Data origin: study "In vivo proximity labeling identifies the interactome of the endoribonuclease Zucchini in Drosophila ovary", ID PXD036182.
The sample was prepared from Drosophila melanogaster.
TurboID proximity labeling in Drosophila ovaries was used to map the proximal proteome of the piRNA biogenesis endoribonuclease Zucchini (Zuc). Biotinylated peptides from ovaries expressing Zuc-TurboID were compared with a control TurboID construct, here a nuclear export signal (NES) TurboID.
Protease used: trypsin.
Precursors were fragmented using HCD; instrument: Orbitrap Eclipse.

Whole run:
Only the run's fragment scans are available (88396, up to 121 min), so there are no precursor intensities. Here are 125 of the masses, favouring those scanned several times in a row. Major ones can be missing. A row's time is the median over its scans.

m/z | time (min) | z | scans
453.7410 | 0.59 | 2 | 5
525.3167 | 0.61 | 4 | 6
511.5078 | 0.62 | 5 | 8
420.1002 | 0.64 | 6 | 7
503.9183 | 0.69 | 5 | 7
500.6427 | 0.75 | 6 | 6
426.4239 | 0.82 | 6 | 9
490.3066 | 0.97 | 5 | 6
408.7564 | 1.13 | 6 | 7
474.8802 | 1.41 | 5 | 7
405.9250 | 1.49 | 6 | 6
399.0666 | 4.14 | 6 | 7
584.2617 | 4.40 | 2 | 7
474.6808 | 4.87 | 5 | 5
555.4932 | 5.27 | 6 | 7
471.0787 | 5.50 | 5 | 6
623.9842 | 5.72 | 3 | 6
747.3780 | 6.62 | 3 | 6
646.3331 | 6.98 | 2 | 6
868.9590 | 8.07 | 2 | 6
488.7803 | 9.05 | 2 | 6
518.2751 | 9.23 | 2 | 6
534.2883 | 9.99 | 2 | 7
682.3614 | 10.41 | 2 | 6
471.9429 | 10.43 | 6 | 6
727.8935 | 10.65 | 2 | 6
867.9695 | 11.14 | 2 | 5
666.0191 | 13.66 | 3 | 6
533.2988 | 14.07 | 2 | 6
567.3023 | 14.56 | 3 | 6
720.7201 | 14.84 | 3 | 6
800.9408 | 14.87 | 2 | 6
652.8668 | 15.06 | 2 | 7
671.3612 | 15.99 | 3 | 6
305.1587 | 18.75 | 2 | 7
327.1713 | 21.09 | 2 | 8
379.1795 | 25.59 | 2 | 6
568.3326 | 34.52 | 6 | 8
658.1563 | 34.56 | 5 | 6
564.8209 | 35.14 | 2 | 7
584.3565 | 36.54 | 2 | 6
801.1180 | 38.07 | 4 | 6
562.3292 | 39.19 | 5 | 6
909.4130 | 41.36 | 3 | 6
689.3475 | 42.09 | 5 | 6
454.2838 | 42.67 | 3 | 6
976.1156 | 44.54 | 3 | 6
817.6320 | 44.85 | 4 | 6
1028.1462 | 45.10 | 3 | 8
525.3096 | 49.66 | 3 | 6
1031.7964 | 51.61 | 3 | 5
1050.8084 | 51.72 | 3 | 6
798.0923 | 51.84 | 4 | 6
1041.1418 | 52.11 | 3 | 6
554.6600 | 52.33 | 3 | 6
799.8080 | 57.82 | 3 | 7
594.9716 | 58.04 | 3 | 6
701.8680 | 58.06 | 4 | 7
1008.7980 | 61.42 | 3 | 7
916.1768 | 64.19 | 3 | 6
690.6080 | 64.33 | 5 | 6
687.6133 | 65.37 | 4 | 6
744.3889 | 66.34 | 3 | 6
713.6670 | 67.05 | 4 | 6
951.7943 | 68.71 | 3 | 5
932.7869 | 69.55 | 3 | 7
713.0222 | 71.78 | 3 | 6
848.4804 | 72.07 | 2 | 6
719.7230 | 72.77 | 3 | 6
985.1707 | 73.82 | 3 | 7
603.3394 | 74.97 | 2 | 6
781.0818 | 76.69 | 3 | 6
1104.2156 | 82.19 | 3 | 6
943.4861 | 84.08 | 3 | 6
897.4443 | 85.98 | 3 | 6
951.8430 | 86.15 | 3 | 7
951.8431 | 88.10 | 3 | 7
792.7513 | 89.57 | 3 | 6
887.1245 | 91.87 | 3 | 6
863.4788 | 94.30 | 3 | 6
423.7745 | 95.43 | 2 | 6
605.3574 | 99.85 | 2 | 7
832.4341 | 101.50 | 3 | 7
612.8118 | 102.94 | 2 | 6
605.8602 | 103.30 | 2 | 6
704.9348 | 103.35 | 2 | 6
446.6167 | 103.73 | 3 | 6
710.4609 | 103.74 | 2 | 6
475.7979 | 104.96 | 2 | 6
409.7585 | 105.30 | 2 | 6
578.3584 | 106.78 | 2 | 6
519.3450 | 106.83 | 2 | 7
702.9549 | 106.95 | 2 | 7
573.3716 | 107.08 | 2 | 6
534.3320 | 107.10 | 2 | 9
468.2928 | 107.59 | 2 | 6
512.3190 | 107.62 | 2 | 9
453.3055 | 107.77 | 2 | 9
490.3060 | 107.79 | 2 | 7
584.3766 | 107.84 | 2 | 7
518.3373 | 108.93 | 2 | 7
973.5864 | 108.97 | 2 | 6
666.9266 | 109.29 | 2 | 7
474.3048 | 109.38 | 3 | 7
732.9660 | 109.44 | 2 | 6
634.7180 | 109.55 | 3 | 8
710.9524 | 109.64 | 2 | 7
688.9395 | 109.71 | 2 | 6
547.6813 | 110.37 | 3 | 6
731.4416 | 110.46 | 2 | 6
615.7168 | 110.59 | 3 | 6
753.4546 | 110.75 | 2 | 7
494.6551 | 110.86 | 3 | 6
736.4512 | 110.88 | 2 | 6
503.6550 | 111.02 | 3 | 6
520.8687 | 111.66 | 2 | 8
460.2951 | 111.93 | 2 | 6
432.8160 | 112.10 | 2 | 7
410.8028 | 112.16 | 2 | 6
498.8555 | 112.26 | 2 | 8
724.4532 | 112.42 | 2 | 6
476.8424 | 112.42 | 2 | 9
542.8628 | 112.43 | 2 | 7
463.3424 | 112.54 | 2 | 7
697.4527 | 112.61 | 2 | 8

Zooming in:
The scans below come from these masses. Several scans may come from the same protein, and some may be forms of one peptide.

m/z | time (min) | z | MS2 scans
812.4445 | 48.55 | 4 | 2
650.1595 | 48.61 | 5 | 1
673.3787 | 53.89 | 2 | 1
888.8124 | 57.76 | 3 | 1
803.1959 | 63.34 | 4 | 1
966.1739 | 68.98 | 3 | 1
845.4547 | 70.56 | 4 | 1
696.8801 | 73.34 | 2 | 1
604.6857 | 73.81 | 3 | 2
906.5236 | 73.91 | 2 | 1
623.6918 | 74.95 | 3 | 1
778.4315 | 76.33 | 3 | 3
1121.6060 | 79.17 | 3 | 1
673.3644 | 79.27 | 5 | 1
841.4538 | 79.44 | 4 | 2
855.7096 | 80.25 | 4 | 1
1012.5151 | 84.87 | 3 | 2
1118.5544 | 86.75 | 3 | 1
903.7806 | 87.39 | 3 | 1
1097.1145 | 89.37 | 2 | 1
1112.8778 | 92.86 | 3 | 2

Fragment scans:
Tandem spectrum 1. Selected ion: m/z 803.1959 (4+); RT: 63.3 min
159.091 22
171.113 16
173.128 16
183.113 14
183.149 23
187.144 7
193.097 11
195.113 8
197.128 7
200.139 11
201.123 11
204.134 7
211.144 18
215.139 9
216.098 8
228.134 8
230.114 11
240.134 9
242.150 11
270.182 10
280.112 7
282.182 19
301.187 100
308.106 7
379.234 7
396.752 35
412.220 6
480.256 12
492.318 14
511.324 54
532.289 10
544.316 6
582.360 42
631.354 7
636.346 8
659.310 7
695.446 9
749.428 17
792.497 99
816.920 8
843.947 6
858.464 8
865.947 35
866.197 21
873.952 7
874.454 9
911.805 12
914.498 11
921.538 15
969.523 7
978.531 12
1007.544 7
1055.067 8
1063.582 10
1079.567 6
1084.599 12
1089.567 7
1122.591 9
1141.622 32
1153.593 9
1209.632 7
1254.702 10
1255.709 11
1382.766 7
Annotation: 204.134: y2 | 301.187: y3 | 511.324: y5 | 582.360: y6 | 695.446: y7 | 792.497: y8 | 396.752: y8(2+) | 921.538: y9 | 1084.599: y10 | 1141.622: y11 | 1254.702: y12 | 1382.766: y13 | 171.113: b2 | 270.182: b3 | 749.428: b8 | 1122.591: b11 | 914.498: b17(2+) | 978.531: b18(2+) | 1063.582: b20(2+) | 1209.632: b22(2+) | 969.523: b18-H2O(2+) | 1055.067: b20-NH3(2+) | 183.149: int. PI-CO | 187.144: int. TL-CO | 197.128: int. TL-H2O | 211.144: int. PI | 215.139: int. TL | 230.114: int. SAA | 242.150: int. IQ | 282.182: int. PIA | 379.234: int. PIAP | 492.318: int. PIAPL | 1255.709: y12 iso1
Likeliest peptide: LGVSAALHPFEYSKTLIQLGYEPIAPLPGK
Assignment confidence: confident
Protein: LD43650p (Mtch, Q9V3Y4)

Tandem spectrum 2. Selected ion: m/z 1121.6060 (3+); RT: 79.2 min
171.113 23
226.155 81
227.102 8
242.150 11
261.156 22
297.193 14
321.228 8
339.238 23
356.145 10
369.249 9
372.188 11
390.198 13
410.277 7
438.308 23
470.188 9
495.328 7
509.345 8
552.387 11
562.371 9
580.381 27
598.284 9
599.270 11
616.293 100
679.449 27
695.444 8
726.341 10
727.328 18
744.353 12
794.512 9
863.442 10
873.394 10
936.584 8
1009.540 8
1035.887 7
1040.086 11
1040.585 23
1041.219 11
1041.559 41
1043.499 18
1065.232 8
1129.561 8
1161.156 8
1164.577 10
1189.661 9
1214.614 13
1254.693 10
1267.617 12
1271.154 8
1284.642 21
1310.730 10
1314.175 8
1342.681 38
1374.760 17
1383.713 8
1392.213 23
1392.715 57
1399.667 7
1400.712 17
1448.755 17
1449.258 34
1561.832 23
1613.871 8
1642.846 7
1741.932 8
Annotation: 261.156: y2 | 390.198: y3 | 616.293: y5 | 744.353: y6 | 873.394: y7 | 1043.499: y9 | 1284.642: y11 | 1399.667: y12 | 863.442: y15(2+) | 1164.577: y21(2+) | 1314.175: y24(2+) | 1342.681: y25(2+) | 1392.213: y26(2+) | 1448.755: y27(2+) | 1041.219: y29(3+) | 171.113: b2 | 242.150: b3 | 580.381: b6 | 679.449: b7 | 936.584: b10 | 1040.086: b21(2+) | 372.188: y3-H2O | 598.284: y5-H2O | 599.270: y5-NH3 | 726.341: y6-H2O | 727.328: y6-NH3 | 1267.617: y11-NH3 | 1383.713: y26-NH3(2+) | 562.371: b6-H2O | 552.387: a6 | 226.155: int. PK | 227.102: int. PE | 297.193: int. APK | 339.238: int. PKL | 356.145: int. PEE | 410.277: int. LAPK | 438.308: int. PKLV | 470.188: int. PEEN | 495.328: int. PKLVG | 1040.585: b21(2+) iso1 | 1392.715: y26(2+) iso1 | 1449.258: y27(2+) iso1
Likeliest peptide: GLAPKLVGSLVAMVVSDRVADQLGLEQPEENK
Assignment confidence: confident
Protein: LD43650p (Mtch, Q9V3Y4)

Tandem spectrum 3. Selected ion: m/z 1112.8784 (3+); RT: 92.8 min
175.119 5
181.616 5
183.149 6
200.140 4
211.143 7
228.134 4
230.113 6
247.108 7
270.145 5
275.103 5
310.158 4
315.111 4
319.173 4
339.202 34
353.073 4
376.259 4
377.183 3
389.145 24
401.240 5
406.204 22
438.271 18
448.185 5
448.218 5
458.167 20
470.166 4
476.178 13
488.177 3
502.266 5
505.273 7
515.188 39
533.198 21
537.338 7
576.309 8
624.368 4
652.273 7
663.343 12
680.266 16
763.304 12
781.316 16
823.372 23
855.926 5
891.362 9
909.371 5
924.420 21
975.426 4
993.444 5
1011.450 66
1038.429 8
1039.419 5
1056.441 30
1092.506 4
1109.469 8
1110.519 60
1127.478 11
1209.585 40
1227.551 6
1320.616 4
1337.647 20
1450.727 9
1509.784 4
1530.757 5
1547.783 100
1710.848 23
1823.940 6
Annotation: 175.119: y1 | 319.173: y3 | 406.204: y4 | 505.273: y5 | 576.309: y6 | 663.343: y7 | 823.372: y8 | 924.420: y9 | 1011.450: y10 | 1110.519: y11 | 1209.585: y12 | 1337.647: y13 | 1450.727: y14 | 1547.783: y15 | 1710.848: y16 | 855.926: y16(2+) | 1823.940: y17 | 275.103: b2 | 389.145: b3 | 476.178: b4 | 533.198: b5 | 680.266: b6 | 781.316: b7 | 909.371: b8 | 1056.441: b9 | 1127.478: b10 | 993.444: y10-H2O | 1092.506: y11-H2O | 1320.616: y13-NH3 | 1530.757: y15-NH3 | 458.167: b4-H2O | 515.188: b5-H2O | 763.304: b7-H2O | 891.362: b8-H2O | 1038.429: b9-H2O | 1039.419: b9-NH3 | 1109.469: b10-H2O | 247.108: a2 | 448.185: a4 | 652.273: a6 | 183.149: int. PL-CO | 200.140: int. QV-CO | 211.143: int. PL | 228.134: int. QV | 230.113: int. TQ | 339.202: int. PLQ | 377.183: int. FTQ | 401.240: int. SSLL | 438.271: int. PLQV | 448.218: int. TQFA | 502.266: int. YPLQ | 537.338: int. PLQVV | 624.368: int. PLQVVS
Likeliest peptide: [-17.0265]-QYNSGFTQFAVSSLLYPLQVVSTC[+57.0215]SAVSGSR
Assignment confidence: confident
Protein: LD43650p (Mtch, Q9V3Y4)

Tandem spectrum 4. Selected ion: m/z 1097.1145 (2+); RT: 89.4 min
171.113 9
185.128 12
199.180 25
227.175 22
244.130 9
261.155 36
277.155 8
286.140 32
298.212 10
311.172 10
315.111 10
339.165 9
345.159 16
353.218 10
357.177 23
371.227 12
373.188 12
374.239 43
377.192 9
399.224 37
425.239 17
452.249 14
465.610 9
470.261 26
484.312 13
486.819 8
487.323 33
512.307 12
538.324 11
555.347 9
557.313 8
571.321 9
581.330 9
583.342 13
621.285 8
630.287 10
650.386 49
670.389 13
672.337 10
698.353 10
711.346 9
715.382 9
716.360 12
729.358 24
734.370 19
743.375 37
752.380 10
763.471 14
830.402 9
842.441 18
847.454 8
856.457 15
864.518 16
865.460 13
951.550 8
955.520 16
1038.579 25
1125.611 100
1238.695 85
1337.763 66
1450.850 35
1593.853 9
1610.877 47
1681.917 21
Annotation: 261.155: y2 | 374.239: y3 | 487.323: y4 | 650.386: y5 | 763.471: y6 | 864.518: y7 | 951.550: y8 | 1038.579: y9 | 1125.611: y10 | 1238.695: y11 | 1337.763: y12 | 1450.850: y13 | 1610.877: y14 | 1681.917: y15 | 227.175: b2 | 399.224: b4 | 512.307: b5 | 583.342: b6 | 743.375: b7 | 856.457: b8 | 955.520: b9 | 244.130: y2-NH3 | 1593.853: y14-NH3 | 199.180: a2 | 371.227: a4 | 484.312: a5 | 555.347: a6 | 715.382: a7 | 171.113: int. LG | 185.128: int. LA | 277.155: int. IY | 286.140: int. LGD | 345.159: int. LAC[+57.0215] | 357.177: int. GDLA | 373.188: int. C[+57.0215]LV
Likeliest peptide: LLGDLAC[+57.0215]LVLSSSTIYILNK
Assignment confidence: confident
Protein: LD43650p (Mtch, Q9V3Y4)

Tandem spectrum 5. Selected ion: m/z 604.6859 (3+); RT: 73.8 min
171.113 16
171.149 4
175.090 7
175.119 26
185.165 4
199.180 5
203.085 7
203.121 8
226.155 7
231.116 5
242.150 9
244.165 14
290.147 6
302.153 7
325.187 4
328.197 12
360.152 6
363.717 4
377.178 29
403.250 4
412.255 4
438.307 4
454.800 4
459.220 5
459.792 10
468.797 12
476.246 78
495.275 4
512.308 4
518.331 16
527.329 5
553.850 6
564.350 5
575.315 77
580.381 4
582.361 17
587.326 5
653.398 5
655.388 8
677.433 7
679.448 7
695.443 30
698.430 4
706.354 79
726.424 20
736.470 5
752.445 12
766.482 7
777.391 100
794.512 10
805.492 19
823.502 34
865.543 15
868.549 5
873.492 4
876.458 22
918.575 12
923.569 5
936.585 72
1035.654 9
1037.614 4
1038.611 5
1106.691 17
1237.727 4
Against scan 2, this peptide measures about 1550.76 Da lighter. The peaks in common include scan 2's b2, b3, b6, b7 and b10.
Annotation: 175.119: y1 | 290.147: y2 | 377.178: y3 | 476.246: y4 | 575.315: y5 | 706.354: y6 | 777.391: y7 | 876.458: y8 | 495.275: y9(2+) | 171.113: b2 | 242.150: b3 | 580.381: b6 | 679.448: b7 | 736.470: b8 | 823.502: b9 | 412.255: b9(2+) | 936.585: b10 | 468.797: b10(2+) | 1035.654: b11 | 518.331: b11(2+) | 1106.691: b12 | 553.850: b12(2+) | 1237.727: b13 | 360.152: y3-NH3 | 459.220: y4-NH3 | 805.492: b9-H2O | 403.250: b9-H2O(2+) | 918.575: b10-H2O | 459.792: b10-H2O(2+) | 175.090: int. AM-CO | 203.085: int. AM | 203.121: int. MV-CO | 226.155: int. PK | 231.116: int. MV | 302.153: int. VAM | 438.307: int. PKLV | 582.361: int. PKLVGS
Likeliest peptide: GLAPKLVGSLVAMVVSDR
Assignment confidence: confident
Protein: LD43650p (Mtch, Q9V3Y4)
Probable second peptide in the scan: SRLAVQAFADALLVIPK, 3+, precursor 604.70. Ions: 244.165: y2 | 527.329: b5 | 655.388: b6 | 726.424: b7 | 868.549: y8 | 873.492: b8

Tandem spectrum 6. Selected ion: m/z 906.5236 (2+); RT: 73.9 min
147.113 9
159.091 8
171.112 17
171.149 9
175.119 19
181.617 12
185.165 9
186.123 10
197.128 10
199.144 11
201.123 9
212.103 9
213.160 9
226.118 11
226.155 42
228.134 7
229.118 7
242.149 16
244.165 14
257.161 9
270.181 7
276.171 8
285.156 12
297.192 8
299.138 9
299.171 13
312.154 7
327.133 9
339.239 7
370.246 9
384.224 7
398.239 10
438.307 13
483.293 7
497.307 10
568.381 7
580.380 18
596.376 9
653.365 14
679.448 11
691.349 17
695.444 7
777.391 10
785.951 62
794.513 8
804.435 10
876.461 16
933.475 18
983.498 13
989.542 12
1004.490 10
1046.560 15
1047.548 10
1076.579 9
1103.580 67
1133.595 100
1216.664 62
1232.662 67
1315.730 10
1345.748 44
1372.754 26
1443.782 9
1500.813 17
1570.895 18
Same neutral mass as scan 5, at another charge and at about the same time. Recurring here: that scan's b2, b3, b6, b7, y1, y7 and y8.
Annotation: 175.119: y1 | 777.391: y7 | 876.461: y8 | 989.542: y9 | 1076.579: y10 | 1133.595: y11 | 1232.662: y12 | 1345.748: y13 | 1570.895: y15 | 785.951: y15(2+) | 171.112: b2 | 242.149: b3 | 580.380: b6 | 679.448: b7 | 270.181: int. LVG | 297.192: int. APK | 339.239: int. PKL | 438.307: int. PKLV
Likeliest peptide: GLAPKLVGSLVAMVVSDR
Assignment confidence: confident
Protein: LD43650p (Mtch, Q9V3Y4)

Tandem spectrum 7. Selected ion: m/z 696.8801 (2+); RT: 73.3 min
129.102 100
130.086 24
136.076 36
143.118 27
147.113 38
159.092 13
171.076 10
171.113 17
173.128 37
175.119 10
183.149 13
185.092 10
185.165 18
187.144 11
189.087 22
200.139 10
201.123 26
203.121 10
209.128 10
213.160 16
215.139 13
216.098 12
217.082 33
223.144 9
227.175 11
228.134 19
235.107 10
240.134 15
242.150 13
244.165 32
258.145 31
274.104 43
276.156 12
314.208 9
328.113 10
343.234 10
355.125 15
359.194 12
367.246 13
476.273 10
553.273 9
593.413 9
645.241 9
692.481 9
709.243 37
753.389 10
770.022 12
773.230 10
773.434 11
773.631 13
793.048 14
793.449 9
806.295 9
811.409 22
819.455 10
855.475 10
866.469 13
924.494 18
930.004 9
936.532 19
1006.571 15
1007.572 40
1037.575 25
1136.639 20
Annotation: 147.113: y1 | 244.165: y2 | 343.234: y3 | 1006.571: y10 | 217.082: b2 | 274.104: b3 | 129.102: y1-H2O | 130.086: y1-NH3 | 189.087: a2
Likeliest peptide: SEGIAGFFAGLVPK
Assignment confidence: fairly confident
Protein: LD43650p (Mtch, Q9V3Y4)

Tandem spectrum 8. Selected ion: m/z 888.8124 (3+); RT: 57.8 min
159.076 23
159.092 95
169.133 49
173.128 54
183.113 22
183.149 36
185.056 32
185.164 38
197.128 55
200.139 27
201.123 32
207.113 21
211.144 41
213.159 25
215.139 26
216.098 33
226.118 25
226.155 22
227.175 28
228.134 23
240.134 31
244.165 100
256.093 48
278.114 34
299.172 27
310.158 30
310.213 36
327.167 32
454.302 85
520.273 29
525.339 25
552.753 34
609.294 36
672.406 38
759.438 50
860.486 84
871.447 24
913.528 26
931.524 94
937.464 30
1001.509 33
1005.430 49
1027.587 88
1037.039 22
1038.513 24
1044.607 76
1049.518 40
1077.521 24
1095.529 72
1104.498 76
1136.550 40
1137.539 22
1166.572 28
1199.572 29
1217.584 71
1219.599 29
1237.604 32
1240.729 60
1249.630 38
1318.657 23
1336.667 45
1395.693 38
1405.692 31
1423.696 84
Annotation: 244.165: y2 | 454.302: y4 | 525.339: y5 | 672.406: y6 | 759.438: y7 | 860.486: y8 | 931.524: y9 | 1044.607: y10 | 1240.729: y12 | 1049.518: b9 | 1136.550: b10 | 1249.630: b11 | 1336.667: b12 | 1423.696: b13 | 226.155: y2-H2O | 1027.587: y10-NH3 | 327.167: b4-H2O | 1318.657: b12-H2O | 1405.692: b13-H2O | 1395.693: a13 | 169.133: int. PV-CO | 173.128: int. SL-CO | 183.113: int. SL-H2O | 183.149: int. PL-CO | 185.164: int. VI-CO | 197.128: int. PV | 201.123: int. SL | 211.144: int. PL | 213.159: int. VI | 216.098: int. SQ | 310.213: int. PVI | 159.092: immonium W
Likeliest peptide: GSSLFWRSQSISSPVIATSFAPLPK as its M+1 isotope
Assignment confidence: confident
Protein: LD43650p (Mtch, Q9V3Y4)

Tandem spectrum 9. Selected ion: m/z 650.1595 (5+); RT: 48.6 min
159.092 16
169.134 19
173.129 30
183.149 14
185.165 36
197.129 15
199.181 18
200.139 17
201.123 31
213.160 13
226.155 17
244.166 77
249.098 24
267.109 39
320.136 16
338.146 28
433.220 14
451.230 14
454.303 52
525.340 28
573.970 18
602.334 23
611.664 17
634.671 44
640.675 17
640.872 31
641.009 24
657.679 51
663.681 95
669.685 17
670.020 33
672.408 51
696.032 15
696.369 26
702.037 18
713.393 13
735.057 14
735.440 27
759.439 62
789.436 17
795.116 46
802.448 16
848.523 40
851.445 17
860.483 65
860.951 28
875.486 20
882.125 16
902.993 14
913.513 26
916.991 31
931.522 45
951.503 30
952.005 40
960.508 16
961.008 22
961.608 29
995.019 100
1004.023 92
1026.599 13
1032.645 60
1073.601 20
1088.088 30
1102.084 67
Annotation: 244.166: y2 | 454.303: y4 | 525.340: y5 | 672.408: y6 | 759.439: y7 | 860.483: y8 | 931.522: y9 | 573.970: b15(3+) | 916.991: b16(2+) | 611.664: b16(3+) | 960.508: b17(2+) | 640.675: b17(3+) | 1004.023: b18(2+) | 669.685: b18(3+) | 702.037: b19(3+) | 1102.084: b20(2+) | 735.057: b20(3+) | 226.155: y2-H2O | 913.513: y9-H2O | 1026.599: y10-H2O | 851.445: b15-H2O(2+) | 951.503: b17-H2O(2+) | 995.019: b18-H2O(2+) | 169.134: int. PV-CO | 173.129: int. SL-CO | 185.165: int. VI-CO | 197.129: int. PV | 201.123: int. SL | 213.160: int. VI | 159.092: immonium W | 641.009: b17(3+) iso1 | 670.020: b18(3+) iso1 | 952.005: b17-H2O(2+) iso1 | 961.008: b17(2+) iso1
Likeliest peptide: GELKRGSSLFWRSQSISSPVIATSFAPLPK
Assignment confidence: fairly confident
Protein: LD43650p (Mtch, Q9V3Y4)
Probable second peptide in the scan: EHALLAFTLGVK, 2+, precursor 649.88. Ions: 267.109: b2 | 338.146: b3 | 451.230: b4 | 735.440: y7 | 848.523: y8 | 961.608: y9 | 1032.645: y10

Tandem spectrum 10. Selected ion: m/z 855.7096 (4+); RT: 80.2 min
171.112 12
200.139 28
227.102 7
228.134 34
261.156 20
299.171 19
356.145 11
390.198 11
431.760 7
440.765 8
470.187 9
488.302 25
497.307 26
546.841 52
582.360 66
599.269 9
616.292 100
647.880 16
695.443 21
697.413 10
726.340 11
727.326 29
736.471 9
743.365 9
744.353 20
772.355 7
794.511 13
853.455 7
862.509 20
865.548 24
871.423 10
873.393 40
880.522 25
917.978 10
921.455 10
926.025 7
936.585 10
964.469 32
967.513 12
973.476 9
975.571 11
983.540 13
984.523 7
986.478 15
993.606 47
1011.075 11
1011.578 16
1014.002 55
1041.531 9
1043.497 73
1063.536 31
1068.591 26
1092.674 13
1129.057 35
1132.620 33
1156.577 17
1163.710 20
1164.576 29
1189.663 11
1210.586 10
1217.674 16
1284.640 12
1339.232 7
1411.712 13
Annotation: 261.156: y2 | 390.198: y3 | 616.292: y5 | 744.353: y6 | 873.393: y7 | 986.478: y8 | 1043.497: y9 | 1156.577: y10 | 1284.640: y11 | 964.469: y17(2+) | 1014.002: y18(2+) | 1063.536: y19(2+) | 1129.057: y20(2+) | 1164.576: y21(2+) | 228.134: b2 | 299.171: b3 | 736.471: b7 | 880.522: b9 | 440.765: b9(2+) | 993.606: b10 | 497.307: b10(2+) | 1092.674: b11 | 546.841: b11(2+) | 1163.710: b12 | 582.360: b12(2+) | 647.880: b13(2+) | 697.413: b14(2+) | 926.025: b18(2+) | 1011.075: b20(2+) | 1068.591: b21(2+) | 1132.620: b22(2+) | 1217.674: b24(2+) | 599.269: y5-NH3 | 726.340: y6-H2O | 727.326: y6-NH3 | 862.509: b9-H2O | 431.760: b9-H2O(2+) | 488.302: b10-H2O(2+) | 200.139: a2 | 171.112: int. VA | 227.102: int. PE | 356.145: int. PEE | 470.187: int. PEEN | 1011.578: b20(2+) iso1
Likeliest peptide: [+57.0215]-GLAPKLVGSLVAMVVSDRVADQLGLEQPEENK
Assignment confidence: doubtful
Alternatives: GLAPK[+57.0215]LVGSLVAMVVSDRVADQLGLEQPEENK (doubtful)
These differ only in where the modification sits.
Protein: LD43650p (Mtch, Q9V3Y4), if the peptide is right

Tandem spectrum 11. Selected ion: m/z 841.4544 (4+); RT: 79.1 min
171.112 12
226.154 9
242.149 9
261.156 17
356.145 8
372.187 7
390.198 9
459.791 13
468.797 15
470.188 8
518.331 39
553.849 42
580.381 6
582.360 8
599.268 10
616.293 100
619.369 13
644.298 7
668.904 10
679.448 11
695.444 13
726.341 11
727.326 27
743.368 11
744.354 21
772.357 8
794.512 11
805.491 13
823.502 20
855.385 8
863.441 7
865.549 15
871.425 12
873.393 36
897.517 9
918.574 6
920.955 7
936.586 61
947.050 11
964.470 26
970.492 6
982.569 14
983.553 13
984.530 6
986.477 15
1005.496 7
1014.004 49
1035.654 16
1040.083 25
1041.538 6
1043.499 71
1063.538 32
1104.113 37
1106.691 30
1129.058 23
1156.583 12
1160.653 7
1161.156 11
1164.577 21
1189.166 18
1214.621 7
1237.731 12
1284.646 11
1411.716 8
The same neutral mass as scan 2, in a different charge state and at about the same time. The peaks in common include that scan's y3, y5, y6, y7, y9, y11, y15(2+) and y21(2+).
Annotation: 261.156: y2 | 390.198: y3 | 616.293: y5 | 744.354: y6 | 873.393: y7 | 986.477: y8 | 1043.499: y9 | 1156.583: y10 | 1284.646: y11 | 863.441: y15(2+) | 920.955: y16(2+) | 964.470: y17(2+) | 1014.004: y18(2+) | 1063.538: y19(2+) | 1129.058: y20(2+) | 1164.577: y21(2+) | 171.112: b2 | 242.149: b3 | 580.381: b6 | 679.448: b7 | 823.502: b9 | 936.586: b10 | 468.797: b10(2+) | 1035.654: b11 | 518.331: b11(2+) | 1106.691: b12 | 553.849: b12(2+) | 1237.731: b13 | 619.369: b13(2+) | 668.904: b14(2+) | 897.517: b18(2+) | 947.050: b19(2+) | 982.569: b20(2+) | 1040.083: b21(2+) | 1104.113: b22(2+) | 1160.653: b23(2+) | 1189.166: b24(2+) | 372.187: y3-H2O | 599.268: y5-NH3 | 726.341: y6-H2O | 727.326: y6-NH3 | 855.385: y7-H2O | 1005.496: y18-NH3(2+) | 805.491: b9-H2O | 918.574: b10-H2O | 459.791: b10-H2O(2+) | 226.154: int. PK | 356.145: int. PEE | 470.188: int. PEEN | 582.360: int. PKLVGS | 1161.156: b23(2+) iso1
Likeliest peptide: GLAPKLVGSLVAMVVSDRVADQLGLEQPEENK
Assignment confidence: confident
Protein: LD43650p (Mtch, Q9V3Y4)

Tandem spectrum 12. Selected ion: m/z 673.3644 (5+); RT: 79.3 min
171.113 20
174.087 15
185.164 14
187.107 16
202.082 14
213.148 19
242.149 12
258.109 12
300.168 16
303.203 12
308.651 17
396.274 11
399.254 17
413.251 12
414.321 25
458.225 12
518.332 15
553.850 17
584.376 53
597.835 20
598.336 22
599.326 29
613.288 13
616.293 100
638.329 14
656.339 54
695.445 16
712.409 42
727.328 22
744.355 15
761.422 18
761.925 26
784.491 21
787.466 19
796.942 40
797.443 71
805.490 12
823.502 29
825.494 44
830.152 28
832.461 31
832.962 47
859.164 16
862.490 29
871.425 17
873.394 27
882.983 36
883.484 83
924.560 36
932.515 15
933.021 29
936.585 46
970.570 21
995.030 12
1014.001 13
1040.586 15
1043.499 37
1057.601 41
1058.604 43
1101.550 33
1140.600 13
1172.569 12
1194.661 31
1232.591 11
The same neutral mass as scan 11, in a different charge state and at about the same time. The peaks in common include that scan's b10, b11(2+), b12(2+), y5, y6, y7, y9 and y18(2+).
Annotation: 616.293: y5 | 308.651: y5(2+) | 744.355: y6 | 873.394: y7 | 1043.499: y9 | 1014.001: y18(2+) | 171.113: b2 | 242.149: b3 | 823.502: b9 | 936.585: b10 | 518.332: b11(2+) | 553.850: b12(2+) | 727.328: y6-NH3 | 805.490: b9-H2O
Likeliest peptide: GLAPKLVGSLVAMVVSDRVADQLGLEQPEENK
Assignment confidence: fairly confident
Protein: LD43650p (Mtch, Q9V3Y4)

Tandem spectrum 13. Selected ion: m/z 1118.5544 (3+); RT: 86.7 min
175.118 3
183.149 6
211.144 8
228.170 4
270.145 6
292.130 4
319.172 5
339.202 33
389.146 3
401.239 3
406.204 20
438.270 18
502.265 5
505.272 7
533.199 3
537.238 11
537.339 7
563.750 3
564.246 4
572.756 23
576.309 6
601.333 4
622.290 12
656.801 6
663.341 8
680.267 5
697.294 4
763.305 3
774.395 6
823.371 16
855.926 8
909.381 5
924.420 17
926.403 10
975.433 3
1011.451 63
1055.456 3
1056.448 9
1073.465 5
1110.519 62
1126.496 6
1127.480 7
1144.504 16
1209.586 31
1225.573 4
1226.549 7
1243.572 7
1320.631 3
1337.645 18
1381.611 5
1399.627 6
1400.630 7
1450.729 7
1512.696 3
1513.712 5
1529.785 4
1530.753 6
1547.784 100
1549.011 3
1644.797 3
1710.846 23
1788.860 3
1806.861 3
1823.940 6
Against scan 3, the neutral mass is about 17.03 Da heavier. Recurring here: scan 3's y11, y12, y13, y14, y15, y16, y16(2+) and y17. Shifted by that mass: scan 3's b2 to 292.130, b6 to 697.294, b8 to 926.403, b9 to 1073.465, b10 to 1144.504.
Annotation: 175.118: y1 | 319.172: y3 | 406.204: y4 | 505.272: y5 | 576.309: y6 | 663.341: y7 | 823.371: y8 | 924.420: y9 | 1011.451: y10 | 1110.519: y11 | 1209.586: y12 | 1337.645: y13 | 1450.729: y14 | 1547.784: y15 | 774.395: y15(2+) | 1710.846: y16 | 855.926: y16(2+) | 1823.940: y17 | 292.130: b2 | 697.294: b6 | 926.403: b8 | 1073.465: b9 | 1144.504: b10 | 1243.572: b11 | 1806.861: b16 | 1320.631: y13-NH3 | 1529.785: y15-H2O | 389.146: b3-NH3 | 533.199: b5-NH3 | 680.267: b6-NH3 | 1055.456: b9-H2O | 1056.448: b9-NH3 | 1126.496: b10-H2O | 1127.480: b10-NH3 | 1225.573: b11-H2O | 1226.549: b11-NH3 | 1399.627: b13-H2O | 1788.860: b16-H2O | 183.149: int. PL-CO | 211.144: int. PL | 339.202: int. PLQ | 401.239: int. SSLL | 438.270: int. PLQV | 502.265: int. YPLQ | 537.339: int. PLQVV | 1400.630: b13-H2O iso1
Likeliest peptide: QYNSGFTQFAVSSLLYPLQVVSTC[+57.0215]SAVSGSR
Assignment confidence: confident
Protein: LD43650p (Mtch, Q9V3Y4)

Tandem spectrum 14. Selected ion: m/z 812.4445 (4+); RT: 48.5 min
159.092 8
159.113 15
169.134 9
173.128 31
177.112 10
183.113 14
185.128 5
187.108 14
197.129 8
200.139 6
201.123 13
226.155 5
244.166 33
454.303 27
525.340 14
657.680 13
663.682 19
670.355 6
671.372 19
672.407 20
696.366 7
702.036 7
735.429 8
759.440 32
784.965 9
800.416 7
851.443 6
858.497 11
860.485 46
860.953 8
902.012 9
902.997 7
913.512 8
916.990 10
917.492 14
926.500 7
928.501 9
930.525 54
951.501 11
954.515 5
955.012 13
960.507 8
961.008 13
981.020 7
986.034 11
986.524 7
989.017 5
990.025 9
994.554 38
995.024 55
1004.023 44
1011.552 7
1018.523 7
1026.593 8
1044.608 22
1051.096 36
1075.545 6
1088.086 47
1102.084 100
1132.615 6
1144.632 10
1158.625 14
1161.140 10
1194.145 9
The same neutral mass as scan 9, in a different charge state and at about the same time. Recurring here: scan 9's b19(3+), b20(2+), y2, y4, y5, y6, y7 and y8.
Annotation: 244.166: y2 | 454.303: y4 | 525.340: y5 | 672.407: y6 | 759.440: y7 | 860.485: y8 | 1044.608: y10 | 916.990: b16(2+) | 960.507: b17(2+) | 1004.023: b18(2+) | 702.036: b19(3+) | 1102.084: b20(2+) | 1158.625: b21(2+) | 1194.145: b22(2+) | 226.155: y2-H2O | 913.512: y9-H2O | 1026.593: y10-H2O | 851.443: b15-H2O(2+) | 951.501: b17-H2O(2+) | 995.024: b18-H2O(2+) | 169.134: int. PV-CO | 173.128: int. SL-CO | 183.113: int. SL-H2O | 185.128: int. IA | 197.129: int. PV | 201.123: int. SL | 159.092: immonium W | 917.492: b16(2+) iso1 | 961.008: b17(2+) iso1
Likeliest peptide: GELKRGSSLFWRSQSISSPVIATSFAPLPK
Assignment confidence: fairly confident
Protein: LD43650p (Mtch, Q9V3Y4)

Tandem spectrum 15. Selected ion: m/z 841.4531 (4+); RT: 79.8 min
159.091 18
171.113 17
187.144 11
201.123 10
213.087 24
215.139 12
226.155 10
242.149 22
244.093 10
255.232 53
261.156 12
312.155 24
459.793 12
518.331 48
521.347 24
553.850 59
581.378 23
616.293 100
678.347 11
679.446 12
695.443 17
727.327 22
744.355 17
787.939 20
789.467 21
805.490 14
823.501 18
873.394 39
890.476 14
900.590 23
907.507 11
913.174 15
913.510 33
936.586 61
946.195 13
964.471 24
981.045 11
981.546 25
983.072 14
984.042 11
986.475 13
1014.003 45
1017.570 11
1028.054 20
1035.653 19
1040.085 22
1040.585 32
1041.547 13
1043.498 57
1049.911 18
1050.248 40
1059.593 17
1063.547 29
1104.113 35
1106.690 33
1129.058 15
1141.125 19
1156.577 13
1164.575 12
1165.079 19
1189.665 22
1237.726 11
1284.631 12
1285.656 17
Same neutral mass as scan 12, in a different charge state. Shared peaks include scan 12's b10, b11(2+), b12(2+), y5, y6, y7, y9 and y18(2+).
Annotation: 261.156: y2 | 616.293: y5 | 744.355: y6 | 873.394: y7 | 986.475: y8 | 1043.498: y9 | 1156.577: y10 | 1284.631: y11 | 964.471: y17(2+) | 1014.003: y18(2+) | 1063.547: y19(2+) | 1129.058: y20(2+) | 1164.575: y21(2+) | 171.113: b2 | 242.149: b3 | 679.446: b7 | 823.501: b9 | 936.586: b10 | 1035.653: b11 | 518.331: b11(2+) | 1106.690: b12 | 553.850: b12(2+) | 1237.726: b13 | 1040.085: b21(2+) | 1104.113: b22(2+) | 727.327: y6-NH3 | 805.490: b9-H2O | 459.793: b10-H2O(2+) | 201.123: int. SL | 226.155: int. PK | 244.093: int. DQ | 1040.585: b21(2+) iso1 | 1165.079: y21(2+) iso1
Likeliest peptide: GLAPKLVGSLVAMVVSDRVADQLGLEQPEENK
Assignment confidence: confident
Protein: LD43650p (Mtch, Q9V3Y4)

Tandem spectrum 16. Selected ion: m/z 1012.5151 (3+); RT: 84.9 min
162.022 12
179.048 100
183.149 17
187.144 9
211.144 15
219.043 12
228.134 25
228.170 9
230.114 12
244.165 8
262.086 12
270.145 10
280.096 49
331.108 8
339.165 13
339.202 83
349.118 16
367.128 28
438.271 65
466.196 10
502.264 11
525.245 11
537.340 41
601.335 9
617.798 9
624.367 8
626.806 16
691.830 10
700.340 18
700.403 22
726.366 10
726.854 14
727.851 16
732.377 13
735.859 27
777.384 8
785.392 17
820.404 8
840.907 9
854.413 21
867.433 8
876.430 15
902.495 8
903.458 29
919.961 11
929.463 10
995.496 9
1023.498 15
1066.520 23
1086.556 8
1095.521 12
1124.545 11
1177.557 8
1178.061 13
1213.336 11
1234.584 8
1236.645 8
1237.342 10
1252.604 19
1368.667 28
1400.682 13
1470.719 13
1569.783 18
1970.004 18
Annotation: 179.048: y1 | 280.096: y2 | 367.128: y3 | 466.196: y4 | 903.458: y8 | 1066.520: y9 | 732.377: b6 | 876.430: b8 | 1023.498: b9 | 1124.545: b10 | 1252.604: b11 | 626.806: b11(2+) | 700.340: b12(2+) | 1470.719: b13 | 735.859: b13(2+) | 1569.783: b14 | 785.392: b14(2+) | 1970.004: b18 | 262.086: y2-H2O | 349.118: y3-H2O | 1234.584: b11-H2O | 617.798: b11-H2O(2+) | 691.830: b12-NH3(2+) | 726.854: b13-H2O(2+) | 919.961: b17-H2O(2+) | 183.149: int. PL-CO | 211.144: int. PL | 228.134: int. QV | 230.114: int. TQ | 339.202: int. PLQ | 438.271: int. PLQV | 502.264: int. YPLQ | 537.340: int. PLQVV | 624.367: int. PLQVVS
Likeliest peptide: LGRQYNSGFTQFAVSSLLYPLQVVSTC[+57.0215]
Assignment confidence: confident
Protein: LD43650p (Mtch, Q9V3Y4)

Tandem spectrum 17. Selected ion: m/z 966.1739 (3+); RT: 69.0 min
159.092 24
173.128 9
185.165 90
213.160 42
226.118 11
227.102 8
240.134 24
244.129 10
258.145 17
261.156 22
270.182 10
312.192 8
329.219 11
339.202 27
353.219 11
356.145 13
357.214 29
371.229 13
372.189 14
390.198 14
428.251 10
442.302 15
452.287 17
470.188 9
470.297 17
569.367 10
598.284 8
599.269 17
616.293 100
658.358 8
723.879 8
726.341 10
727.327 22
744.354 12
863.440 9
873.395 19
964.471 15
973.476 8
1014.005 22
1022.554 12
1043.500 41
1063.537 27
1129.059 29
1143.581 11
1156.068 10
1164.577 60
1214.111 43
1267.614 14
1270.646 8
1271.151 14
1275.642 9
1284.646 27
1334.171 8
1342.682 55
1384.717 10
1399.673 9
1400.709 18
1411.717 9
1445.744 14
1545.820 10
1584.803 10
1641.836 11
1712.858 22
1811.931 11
Compared with scan 15, this peptide measures about 466.28 Da lighter. The peaks in common include that scan's y7, y9, y11, y17(2+), y18(2+), y19(2+), y20(2+) and y21(2+). Shifted by that mass: that scan's b7 to 213.160 (b2 here), b9 to 357.214 (b4 here), b10 to 470.297 (b5 here), b11 to 569.367 (b6 here).
Annotation: 261.156: y2 | 390.198: y3 | 616.293: y5 | 744.354: y6 | 873.395: y7 | 1043.500: y9 | 1284.646: y11 | 1399.673: y12 | 863.440: y15(2+) | 964.471: y17(2+) | 1014.005: y18(2+) | 1063.537: y19(2+) | 1129.059: y20(2+) | 1164.577: y21(2+) | 1214.111: y22(2+) | 1270.646: y23(2+) | 1342.682: y25(2+) | 213.160: b2 | 270.182: b3 | 357.214: b4 | 470.297: b5 | 569.367: b6 | 244.129: y2-NH3 | 372.189: y3-H2O | 598.284: y5-H2O | 599.269: y5-NH3 | 726.341: y6-H2O | 727.327: y6-NH3 | 1267.614: y11-NH3 | 1156.068: y21-NH3(2+) | 1334.171: y25-NH3(2+) | 339.202: b4-H2O | 452.287: b5-H2O | 185.165: a2 | 329.219: a4 | 442.302: a5 | 226.118: int. QP | 227.102: int. PE | 240.134: int. GSL-H2O | 258.145: int. GSL | 356.145: int. PEE | 371.229: int. SLVA | 470.188: int. PEEN | 1271.151: y23(2+) iso1
Likeliest peptide: LVGSLVAMVVSDRVADQLGLEQPEENK
Assignment confidence: confident
Protein: LD43650p (Mtch, Q9V3Y4)

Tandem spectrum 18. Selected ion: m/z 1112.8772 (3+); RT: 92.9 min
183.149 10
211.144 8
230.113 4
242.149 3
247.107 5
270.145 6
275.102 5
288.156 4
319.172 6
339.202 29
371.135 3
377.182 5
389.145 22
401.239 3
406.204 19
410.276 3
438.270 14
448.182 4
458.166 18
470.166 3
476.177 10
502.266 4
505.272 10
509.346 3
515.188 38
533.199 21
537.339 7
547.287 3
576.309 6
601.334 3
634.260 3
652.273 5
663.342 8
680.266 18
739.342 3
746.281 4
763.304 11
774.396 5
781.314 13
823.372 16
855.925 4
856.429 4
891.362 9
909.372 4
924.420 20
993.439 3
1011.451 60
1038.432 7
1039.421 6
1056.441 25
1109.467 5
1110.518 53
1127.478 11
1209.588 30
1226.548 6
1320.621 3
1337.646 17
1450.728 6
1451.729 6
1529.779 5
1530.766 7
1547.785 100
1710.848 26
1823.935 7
The same precursor as scan 3 and at about the same time. Shared peaks include scan 3's y11, y12, y13, y14, y15, y16, y16(2+) and y17.
Annotation: 319.172: y3 | 406.204: y4 | 505.272: y5 | 576.309: y6 | 663.342: y7 | 823.372: y8 | 924.420: y9 | 1011.451: y10 | 1110.518: y11 | 1209.588: y12 | 1337.646: y13 | 1450.728: y14 | 1547.785: y15 | 774.396: y15(2+) | 1710.848: y16 | 855.925: y16(2+) | 1823.935: y17 | 275.102: b2 | 389.145: b3 | 476.177: b4 | 533.199: b5 | 680.266: b6 | 781.314: b7 | 909.372: b8 | 1056.441: b9 | 1127.478: b10 | 1226.548: b11 | 993.439: y10-H2O | 1320.621: y13-NH3 | 1529.779: y15-H2O | 1530.766: y15-NH3 | 371.135: b3-H2O | 458.166: b4-H2O | 515.188: b5-H2O | 763.304: b7-H2O | 891.362: b8-H2O | 1038.432: b9-H2O | 1039.421: b9-NH3 | 1109.467: b10-H2O | 247.107: a2 | 448.182: a4 | 652.273: a6 | 183.149: int. PL-CO | 211.144: int. PL | 230.113: int. TQ | 242.149: int. LQ | 270.145: int. SSL-H2O | 288.156: int. SSL | 339.202: int. PLQ | 377.182: int. FTQ | 401.239: int. SSLL | 438.270: int. PLQV | 502.266: int. YPLQ | 537.339: int. PLQVV | 856.429: y16(2+) iso1 | 1451.729: y14 iso1
Likeliest peptide: [-17.0265]-QYNSGFTQFAVSSLLYPLQVVSTC[+57.0215]SAVSGSR
Assignment confidence: confident
Protein: LD43650p (Mtch, Q9V3Y4)

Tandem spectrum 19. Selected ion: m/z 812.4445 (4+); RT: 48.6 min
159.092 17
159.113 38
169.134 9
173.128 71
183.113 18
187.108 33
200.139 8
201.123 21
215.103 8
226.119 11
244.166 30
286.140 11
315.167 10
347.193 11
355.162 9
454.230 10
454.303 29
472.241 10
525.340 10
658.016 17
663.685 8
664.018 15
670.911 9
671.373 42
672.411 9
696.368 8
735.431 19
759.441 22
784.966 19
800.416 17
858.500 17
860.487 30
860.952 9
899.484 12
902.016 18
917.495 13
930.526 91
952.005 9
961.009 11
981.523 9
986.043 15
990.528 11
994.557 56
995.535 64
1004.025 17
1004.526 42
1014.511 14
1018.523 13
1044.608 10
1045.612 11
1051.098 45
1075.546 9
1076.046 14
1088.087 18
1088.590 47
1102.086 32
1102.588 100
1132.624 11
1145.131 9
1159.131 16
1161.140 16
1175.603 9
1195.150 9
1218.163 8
The same precursor as scan 14 and at about the same time. Shared peaks include scan 14's b20(2+), y2, y4, y5, y6, y7, y8 and y10.
Annotation: 244.166: y2 | 454.303: y4 | 525.340: y5 | 672.411: y6 | 759.441: y7 | 860.487: y8 | 1044.608: y10 | 1004.025: b18(2+) | 1102.086: b20(2+) | 159.092: immonium W | 1045.612: y10 iso1
Likeliest peptide: GELKRGSSLFWRSQSISSPVIATSFAPLPK
Assignment confidence: fairly confident
Protein: LD43650p (Mtch, Q9V3Y4)

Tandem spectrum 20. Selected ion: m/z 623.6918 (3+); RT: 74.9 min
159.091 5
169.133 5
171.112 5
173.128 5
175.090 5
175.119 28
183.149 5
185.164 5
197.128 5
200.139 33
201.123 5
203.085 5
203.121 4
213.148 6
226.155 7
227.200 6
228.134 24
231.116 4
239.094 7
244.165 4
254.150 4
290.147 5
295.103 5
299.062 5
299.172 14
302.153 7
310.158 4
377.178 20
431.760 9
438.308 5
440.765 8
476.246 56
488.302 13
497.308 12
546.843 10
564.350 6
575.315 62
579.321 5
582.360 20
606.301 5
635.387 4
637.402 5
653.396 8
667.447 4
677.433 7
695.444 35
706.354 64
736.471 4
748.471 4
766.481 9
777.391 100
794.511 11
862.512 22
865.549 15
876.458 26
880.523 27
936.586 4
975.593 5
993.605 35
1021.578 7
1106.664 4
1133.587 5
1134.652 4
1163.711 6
Against scan 5, the neutral mass is about 57.02 Da heavier. The peaks in common include scan 5's y1, y2, y3, y4, y5, y6, y7 and y8. Shifted by that mass: that scan's b2 to 228.134, b3 to 299.172, b6 to 637.402, b7 to 736.471, b9 to 880.523.
Annotation: 175.119: y1 | 290.147: y2 | 377.178: y3 | 476.246: y4 | 575.315: y5 | 706.354: y6 | 777.391: y7 | 876.458: y8 | 1133.587: y11 | 228.134: b2 | 299.172: b3 | 637.402: b6 | 736.471: b7 | 880.523: b9 | 440.765: b9(2+) | 993.605: b10 | 497.308: b10(2+) | 546.843: b11(2+) | 1163.711: b12 | 582.360: b12(2+) | 254.150: b5-NH3(2+) | 862.512: b9-H2O | 431.760: b9-H2O(2+) | 975.593: b10-H2O | 488.302: b10-H2O(2+) | 200.139: a2 | 171.112: int. VA | 173.128: int. SL-CO | 175.090: int. AM-CO | 201.123: int. SL | 203.085: int. AM | 203.121: int. MV-CO | 226.155: int. PK | 231.116: int. MV | 302.153: int. VAM | 438.308: int. PKLV
Likeliest peptide: [+57.0215]-GLAPKLVGSLVAMVVSDR
Assignment confidence: leaning
Protein: LD43650p (Mtch, Q9V3Y4), if the peptide is right

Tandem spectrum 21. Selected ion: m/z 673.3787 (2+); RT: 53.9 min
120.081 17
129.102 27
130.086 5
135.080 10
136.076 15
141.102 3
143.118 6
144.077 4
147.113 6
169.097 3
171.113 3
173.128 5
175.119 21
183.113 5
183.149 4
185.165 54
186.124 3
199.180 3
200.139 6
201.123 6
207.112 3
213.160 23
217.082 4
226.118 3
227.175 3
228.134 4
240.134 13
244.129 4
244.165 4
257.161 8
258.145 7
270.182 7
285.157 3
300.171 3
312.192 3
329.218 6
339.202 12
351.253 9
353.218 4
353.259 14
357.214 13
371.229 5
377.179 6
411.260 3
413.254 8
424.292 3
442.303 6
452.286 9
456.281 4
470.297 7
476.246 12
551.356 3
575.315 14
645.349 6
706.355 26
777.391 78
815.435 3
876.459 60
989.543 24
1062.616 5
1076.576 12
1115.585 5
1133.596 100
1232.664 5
Compared with scan 6, the neutral mass is about 466.29 Da lighter. Shared peaks include scan 6's y1, y7, y8, y9, y10, y11 and y12. Moved by the same mass: that scan's b7 to 213.160 (b2 here).
Annotation: 175.119: y1 | 377.179: y3 | 476.246: y4 | 575.315: y5 | 706.355: y6 | 777.391: y7 | 876.459: y8 | 989.543: y9 | 1076.576: y10 | 1133.596: y11 | 1232.664: y12 | 213.160: b2 | 270.182: b3 | 357.214: b4 | 470.297: b5 | 1115.585: y11-H2O | 339.202: b4-H2O | 452.286: b5-H2O | 551.356: b6-H2O | 185.165: a2 | 329.218: a4 | 442.303: a5 | 143.118: int. VA-CO | 171.113: int. VA | 173.128: int. SL-CO | 183.113: int. SL-H2O | 201.123: int. SL | 226.118: int. VGS-H2O | 240.134: int. GSL-H2O | 244.129: int. VGS | 258.145: int. GSL | 371.229: int. SLVA
Likeliest peptide: LVGSLVAMVVSDR
Assignment confidence: confident
Protein: LD43650p (Mtch, Q9V3Y4)

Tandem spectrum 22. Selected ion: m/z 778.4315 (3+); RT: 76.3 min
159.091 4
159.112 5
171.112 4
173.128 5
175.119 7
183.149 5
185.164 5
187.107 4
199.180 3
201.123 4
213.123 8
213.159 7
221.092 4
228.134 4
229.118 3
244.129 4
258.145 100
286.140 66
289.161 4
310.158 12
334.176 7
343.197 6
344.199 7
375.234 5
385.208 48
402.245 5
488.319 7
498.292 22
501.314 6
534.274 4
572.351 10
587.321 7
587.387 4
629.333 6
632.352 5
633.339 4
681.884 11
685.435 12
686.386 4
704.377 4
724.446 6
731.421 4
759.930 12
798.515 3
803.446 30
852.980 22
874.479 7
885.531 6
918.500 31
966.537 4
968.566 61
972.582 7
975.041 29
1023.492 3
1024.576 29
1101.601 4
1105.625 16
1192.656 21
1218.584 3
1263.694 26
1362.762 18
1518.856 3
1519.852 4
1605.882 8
Annotation: 175.119: y1 | 375.234: y3 | 488.319: y4 | 587.387: y5 | 724.446: y6 | 968.566: y8 | 1105.625: y9 | 1192.656: y10 | 1263.694: y11 | 632.352: y11(2+) | 1362.762: y12 | 681.884: y12(2+) | 731.421: y13(2+) | 1518.856: y14 | 759.930: y14(2+) | 1605.882: y15 | 803.446: y15(2+) | 852.980: y16(2+) | 918.500: y17(2+) | 975.041: y18(2+) | 1024.576: y19(2+) | 286.140: b2 | 385.208: b3 | 498.292: b4 | 629.333: b5 | 966.537: y18-NH3(2+) | 258.145: a2 | 159.112: int. VS-CO | 171.112: int. VA | 173.128: int. IS-CO | 185.164: int. IV-CO | 187.107: int. VS | 201.123: int. IS | 213.159: int. IV | 244.129: int. VSG | 343.197: int. VSGV | 344.199: int. VLM | 1519.852: y14 iso1
Likeliest peptide: [+57.0215]-DIVLMVSGVVASHPFHVISLR
Assignment confidence: leaning
Protein: LD43650p (Mtch, Q9V3Y4), if the peptide is right

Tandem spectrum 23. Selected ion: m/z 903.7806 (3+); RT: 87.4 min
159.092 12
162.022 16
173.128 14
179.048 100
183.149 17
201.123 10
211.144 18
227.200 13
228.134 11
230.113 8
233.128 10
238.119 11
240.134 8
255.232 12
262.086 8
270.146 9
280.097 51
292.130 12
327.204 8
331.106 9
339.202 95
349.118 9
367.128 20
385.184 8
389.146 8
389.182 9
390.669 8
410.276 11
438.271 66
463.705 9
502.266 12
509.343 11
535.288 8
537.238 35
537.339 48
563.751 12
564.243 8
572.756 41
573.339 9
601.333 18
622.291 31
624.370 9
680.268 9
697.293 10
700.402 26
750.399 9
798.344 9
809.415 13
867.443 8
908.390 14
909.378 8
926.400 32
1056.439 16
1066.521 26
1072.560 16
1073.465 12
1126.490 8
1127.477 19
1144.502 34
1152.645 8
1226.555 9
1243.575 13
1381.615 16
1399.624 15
Against scan 16, this peptide measures about 326.20 Da lighter. Recurring here: scan 16's y1, y2, y3 and y9. Shifted by that mass: that scan's b9 to 697.293 (b6 here), b10 to 798.344 (b7 here), b11 to 926.400 (b8 here), b13 to 1144.502 (b10 here), b14 to 1243.575 (b11 here).
Annotation: 179.048: y1 | 280.097: y2 | 367.128: y3 | 1066.521: y9 | 292.130: b2 | 697.293: b6 | 798.344: b7 | 926.400: b8 | 1073.465: b9 | 1144.502: b10 | 1243.575: b11 | 262.086: y2-H2O | 349.118: y3-H2O | 389.146: b3-NH3 | 680.268: b6-NH3 | 908.390: b8-H2O | 909.378: b8-NH3 | 1056.439: b9-NH3 | 1126.490: b10-H2O | 1127.477: b10-NH3 | 1226.555: b11-NH3 | 1399.624: b13-H2O | 327.204: int. QVV | 339.202: int. PLQ | 438.271: int. PLQV | 502.266: int. YPLQ | 537.339: int. PLQVV | 624.370: int. PLQVVS
Likeliest peptide: QYNSGFTQFAVSSLLYPLQVVSTC[+57.0215]
Assignment confidence: fairly confident
Protein: LD43650p (Mtch, Q9V3Y4)

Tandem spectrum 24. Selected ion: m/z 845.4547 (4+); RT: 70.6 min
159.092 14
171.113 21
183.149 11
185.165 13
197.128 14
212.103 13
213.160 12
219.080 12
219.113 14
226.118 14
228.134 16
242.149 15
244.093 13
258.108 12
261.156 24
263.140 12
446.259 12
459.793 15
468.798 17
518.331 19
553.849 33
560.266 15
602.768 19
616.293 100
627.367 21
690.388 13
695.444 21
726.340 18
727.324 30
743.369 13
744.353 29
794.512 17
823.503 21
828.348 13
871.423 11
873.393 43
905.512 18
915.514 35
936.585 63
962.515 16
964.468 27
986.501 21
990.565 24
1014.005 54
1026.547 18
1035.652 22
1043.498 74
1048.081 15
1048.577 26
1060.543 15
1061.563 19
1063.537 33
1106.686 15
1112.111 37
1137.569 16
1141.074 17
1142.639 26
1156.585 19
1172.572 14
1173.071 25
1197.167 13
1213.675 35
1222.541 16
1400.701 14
Compared with scan 2, this peptide measures about 15.99 Da heavier. Recurring here: scan 2's b2, b3, b10, y2, y5, y6, y7 and y9. Shifted by that mass, divided by the ion's charge: that scan's b21(2+) to 1048.081, y21(2+) to 1172.572.
Annotation: 261.156: y2 | 616.293: y5 | 744.353: y6 | 873.393: y7 | 1043.498: y9 | 1156.585: y10 | 964.468: y17(2+) | 1014.005: y18(2+) | 1063.537: y19(2+) | 1172.572: y21(2+) | 171.113: b2 | 242.149: b3 | 823.503: b9 | 936.585: b10 | 468.798: b10(2+) | 1035.652: b11 | 518.331: b11(2+) | 1106.686: b12 | 553.849: b12(2+) | 627.367: b13(2+) | 905.512: b18(2+) | 990.565: b20(2+) | 1048.081: b21(2+) | 1112.111: b22(2+) | 1197.167: b24(2+) | 726.340: y6-H2O | 727.324: y6-NH3 | 459.793: b10-H2O(2+) | 185.165: int. LV-CO | 213.160: int. LV | 219.080: int. AM[+15.9949] | 226.118: int. QP | 244.093: int. DQ | 258.108: int. EQ | 1048.577: b21(2+) iso1 | 1173.071: y21(2+) iso1
Likeliest peptide: GLAPKLVGSLVAM[+15.9949]VVSDRVADQLGLEQPEENK
Assignment confidence: confident
Protein: LD43650p (Mtch, Q9V3Y4)
Probable second peptide in the scan: WNTDNTLFTEVAVQDQLLEGLK, 3+, precursor 845.43. Ions: 446.259: y4 | 915.514: y8 | 1142.639: y10 | 1213.675: y11 | 1222.541: b10

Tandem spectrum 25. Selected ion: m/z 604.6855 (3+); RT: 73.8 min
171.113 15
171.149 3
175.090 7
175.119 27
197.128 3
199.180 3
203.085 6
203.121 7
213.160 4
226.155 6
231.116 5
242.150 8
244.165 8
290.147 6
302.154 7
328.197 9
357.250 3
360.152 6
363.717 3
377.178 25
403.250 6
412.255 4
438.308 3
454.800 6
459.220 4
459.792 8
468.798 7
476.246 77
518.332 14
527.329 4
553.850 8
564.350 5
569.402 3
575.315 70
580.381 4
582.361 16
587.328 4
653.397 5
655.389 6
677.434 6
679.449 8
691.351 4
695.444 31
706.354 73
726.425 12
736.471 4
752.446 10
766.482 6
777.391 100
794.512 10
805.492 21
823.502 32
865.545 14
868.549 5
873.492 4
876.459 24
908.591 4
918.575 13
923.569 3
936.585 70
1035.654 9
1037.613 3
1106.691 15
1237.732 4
The same precursor as scan 5 and at about the same time. Shared peaks include that scan's y1, y2, y3, y4, y5, y6, y7 and y8.
Annotation: 175.119: y1 | 290.147: y2 | 377.178: y3 | 476.246: y4 | 575.315: y5 | 706.354: y6 | 777.391: y7 | 876.459: y8 | 171.113: b2 | 242.150: b3 | 580.381: b6 | 679.449: b7 | 736.471: b8 | 823.502: b9 | 412.255: b9(2+) | 936.585: b10 | 468.798: b10(2+) | 1035.654: b11 | 518.332: b11(2+) | 1106.691: b12 | 553.850: b12(2+) | 1237.732: b13 | 360.152: y3-NH3 | 459.220: y4-NH3 | 805.492: b9-H2O | 403.250: b9-H2O(2+) | 918.575: b10-H2O | 459.792: b10-H2O(2+) | 908.591: a10 | 175.090: int. AM-CO | 203.085: int. AM | 203.121: int. MV-CO | 213.160: int. LV | 226.155: int. PK | 231.116: int. MV | 302.154: int. VAM | 438.308: int. PKLV | 582.361: int. PKLVGS
Likeliest peptide: GLAPKLVGSLVAMVVSDR
Assignment confidence: confident
Protein: LD43650p (Mtch, Q9V3Y4)
Probable second peptide in the scan: SRLAVQAFADALLVIPK, 3+, precursor 604.70. Ions: 244.165: y2 | 357.250: y3 | 527.329: b5 | 569.402: y5 | 655.389: b6 | 726.425: b7 | 868.549: y8 | 873.492: b8

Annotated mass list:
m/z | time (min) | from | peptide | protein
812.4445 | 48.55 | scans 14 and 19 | GELKRGSSLFWRSQSISSPVIATSFAPLPK | Mtch
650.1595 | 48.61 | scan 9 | GELKRGSSLFWRSQSISSPVIATSFAPLPK | Mtch
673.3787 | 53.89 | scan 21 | LVGSLVAMVVSDR | Mtch
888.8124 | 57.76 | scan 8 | GSSLFWRSQSISSPVIATSFAPLPK as its M+1 isotope | Mtch
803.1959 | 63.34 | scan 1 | LGVSAALHPFEYSKTLIQLGYEPIAPLPGK | Mtch
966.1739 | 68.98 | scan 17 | LVGSLVAMVVSDRVADQLGLEQPEENK | Mtch
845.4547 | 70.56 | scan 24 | GLAPKLVGSLVAM[+15.9949]VVSDRVADQLGLEQPEENK | Mtch
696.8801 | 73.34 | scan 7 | SEGIAGFFAGLVPK | Mtch
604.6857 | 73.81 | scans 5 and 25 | GLAPKLVGSLVAMVVSDR | Mtch
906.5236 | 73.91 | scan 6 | GLAPKLVGSLVAMVVSDR | Mtch
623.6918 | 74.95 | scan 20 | [+57.0215]-GLAPKLVGSLVAMVVSDR (uncertain) | Mtch, if the peptide is right
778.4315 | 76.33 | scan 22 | [+57.0215]-DIVLMVSGVVASHPFHVISLR (uncertain) | Mtch, if the peptide is right
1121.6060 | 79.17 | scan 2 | GLAPKLVGSLVAMVVSDRVADQLGLEQPEENK | Mtch
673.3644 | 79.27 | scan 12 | GLAPKLVGSLVAMVVSDRVADQLGLEQPEENK | Mtch
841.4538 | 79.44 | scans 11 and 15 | GLAPKLVGSLVAMVVSDRVADQLGLEQPEENK | Mtch
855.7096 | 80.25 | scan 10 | [+57.0215]-GLAPKLVGSLVAMVVSDRVADQLGLEQPEENK (only a guess) | Mtch, if the peptide is right
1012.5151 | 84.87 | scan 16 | LGRQYNSGFTQFAVSSLLYPLQVVSTC[+57.0215] | Mtch
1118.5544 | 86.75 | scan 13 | QYNSGFTQFAVSSLLYPLQVVSTC[+57.0215]SAVSGSR | Mtch
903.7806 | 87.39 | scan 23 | QYNSGFTQFAVSSLLYPLQVVSTC[+57.0215] | Mtch
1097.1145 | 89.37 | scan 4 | LLGDLAC[+57.0215]LVLSSSTIYILNK | Mtch
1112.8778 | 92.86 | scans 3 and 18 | [-17.0265]-QYNSGFTQFAVSSLLYPLQVVSTC[+57.0215]SAVSGSR | Mtch

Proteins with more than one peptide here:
- Scans 1, 2, 3, 4, 5, 6, 7, 8, 9, 11, 12, 13, 14, 15, 16, 17, 18, 19, 21, 23, 24 and 25: 12 peptides of LD43650p (Mtch, Q9V3Y4). These scans cover residues 25-54, 86-117, 183-216, 223-256 and 282-311 of its 316 residues. Scans 10, 20 and 22 may belong here too.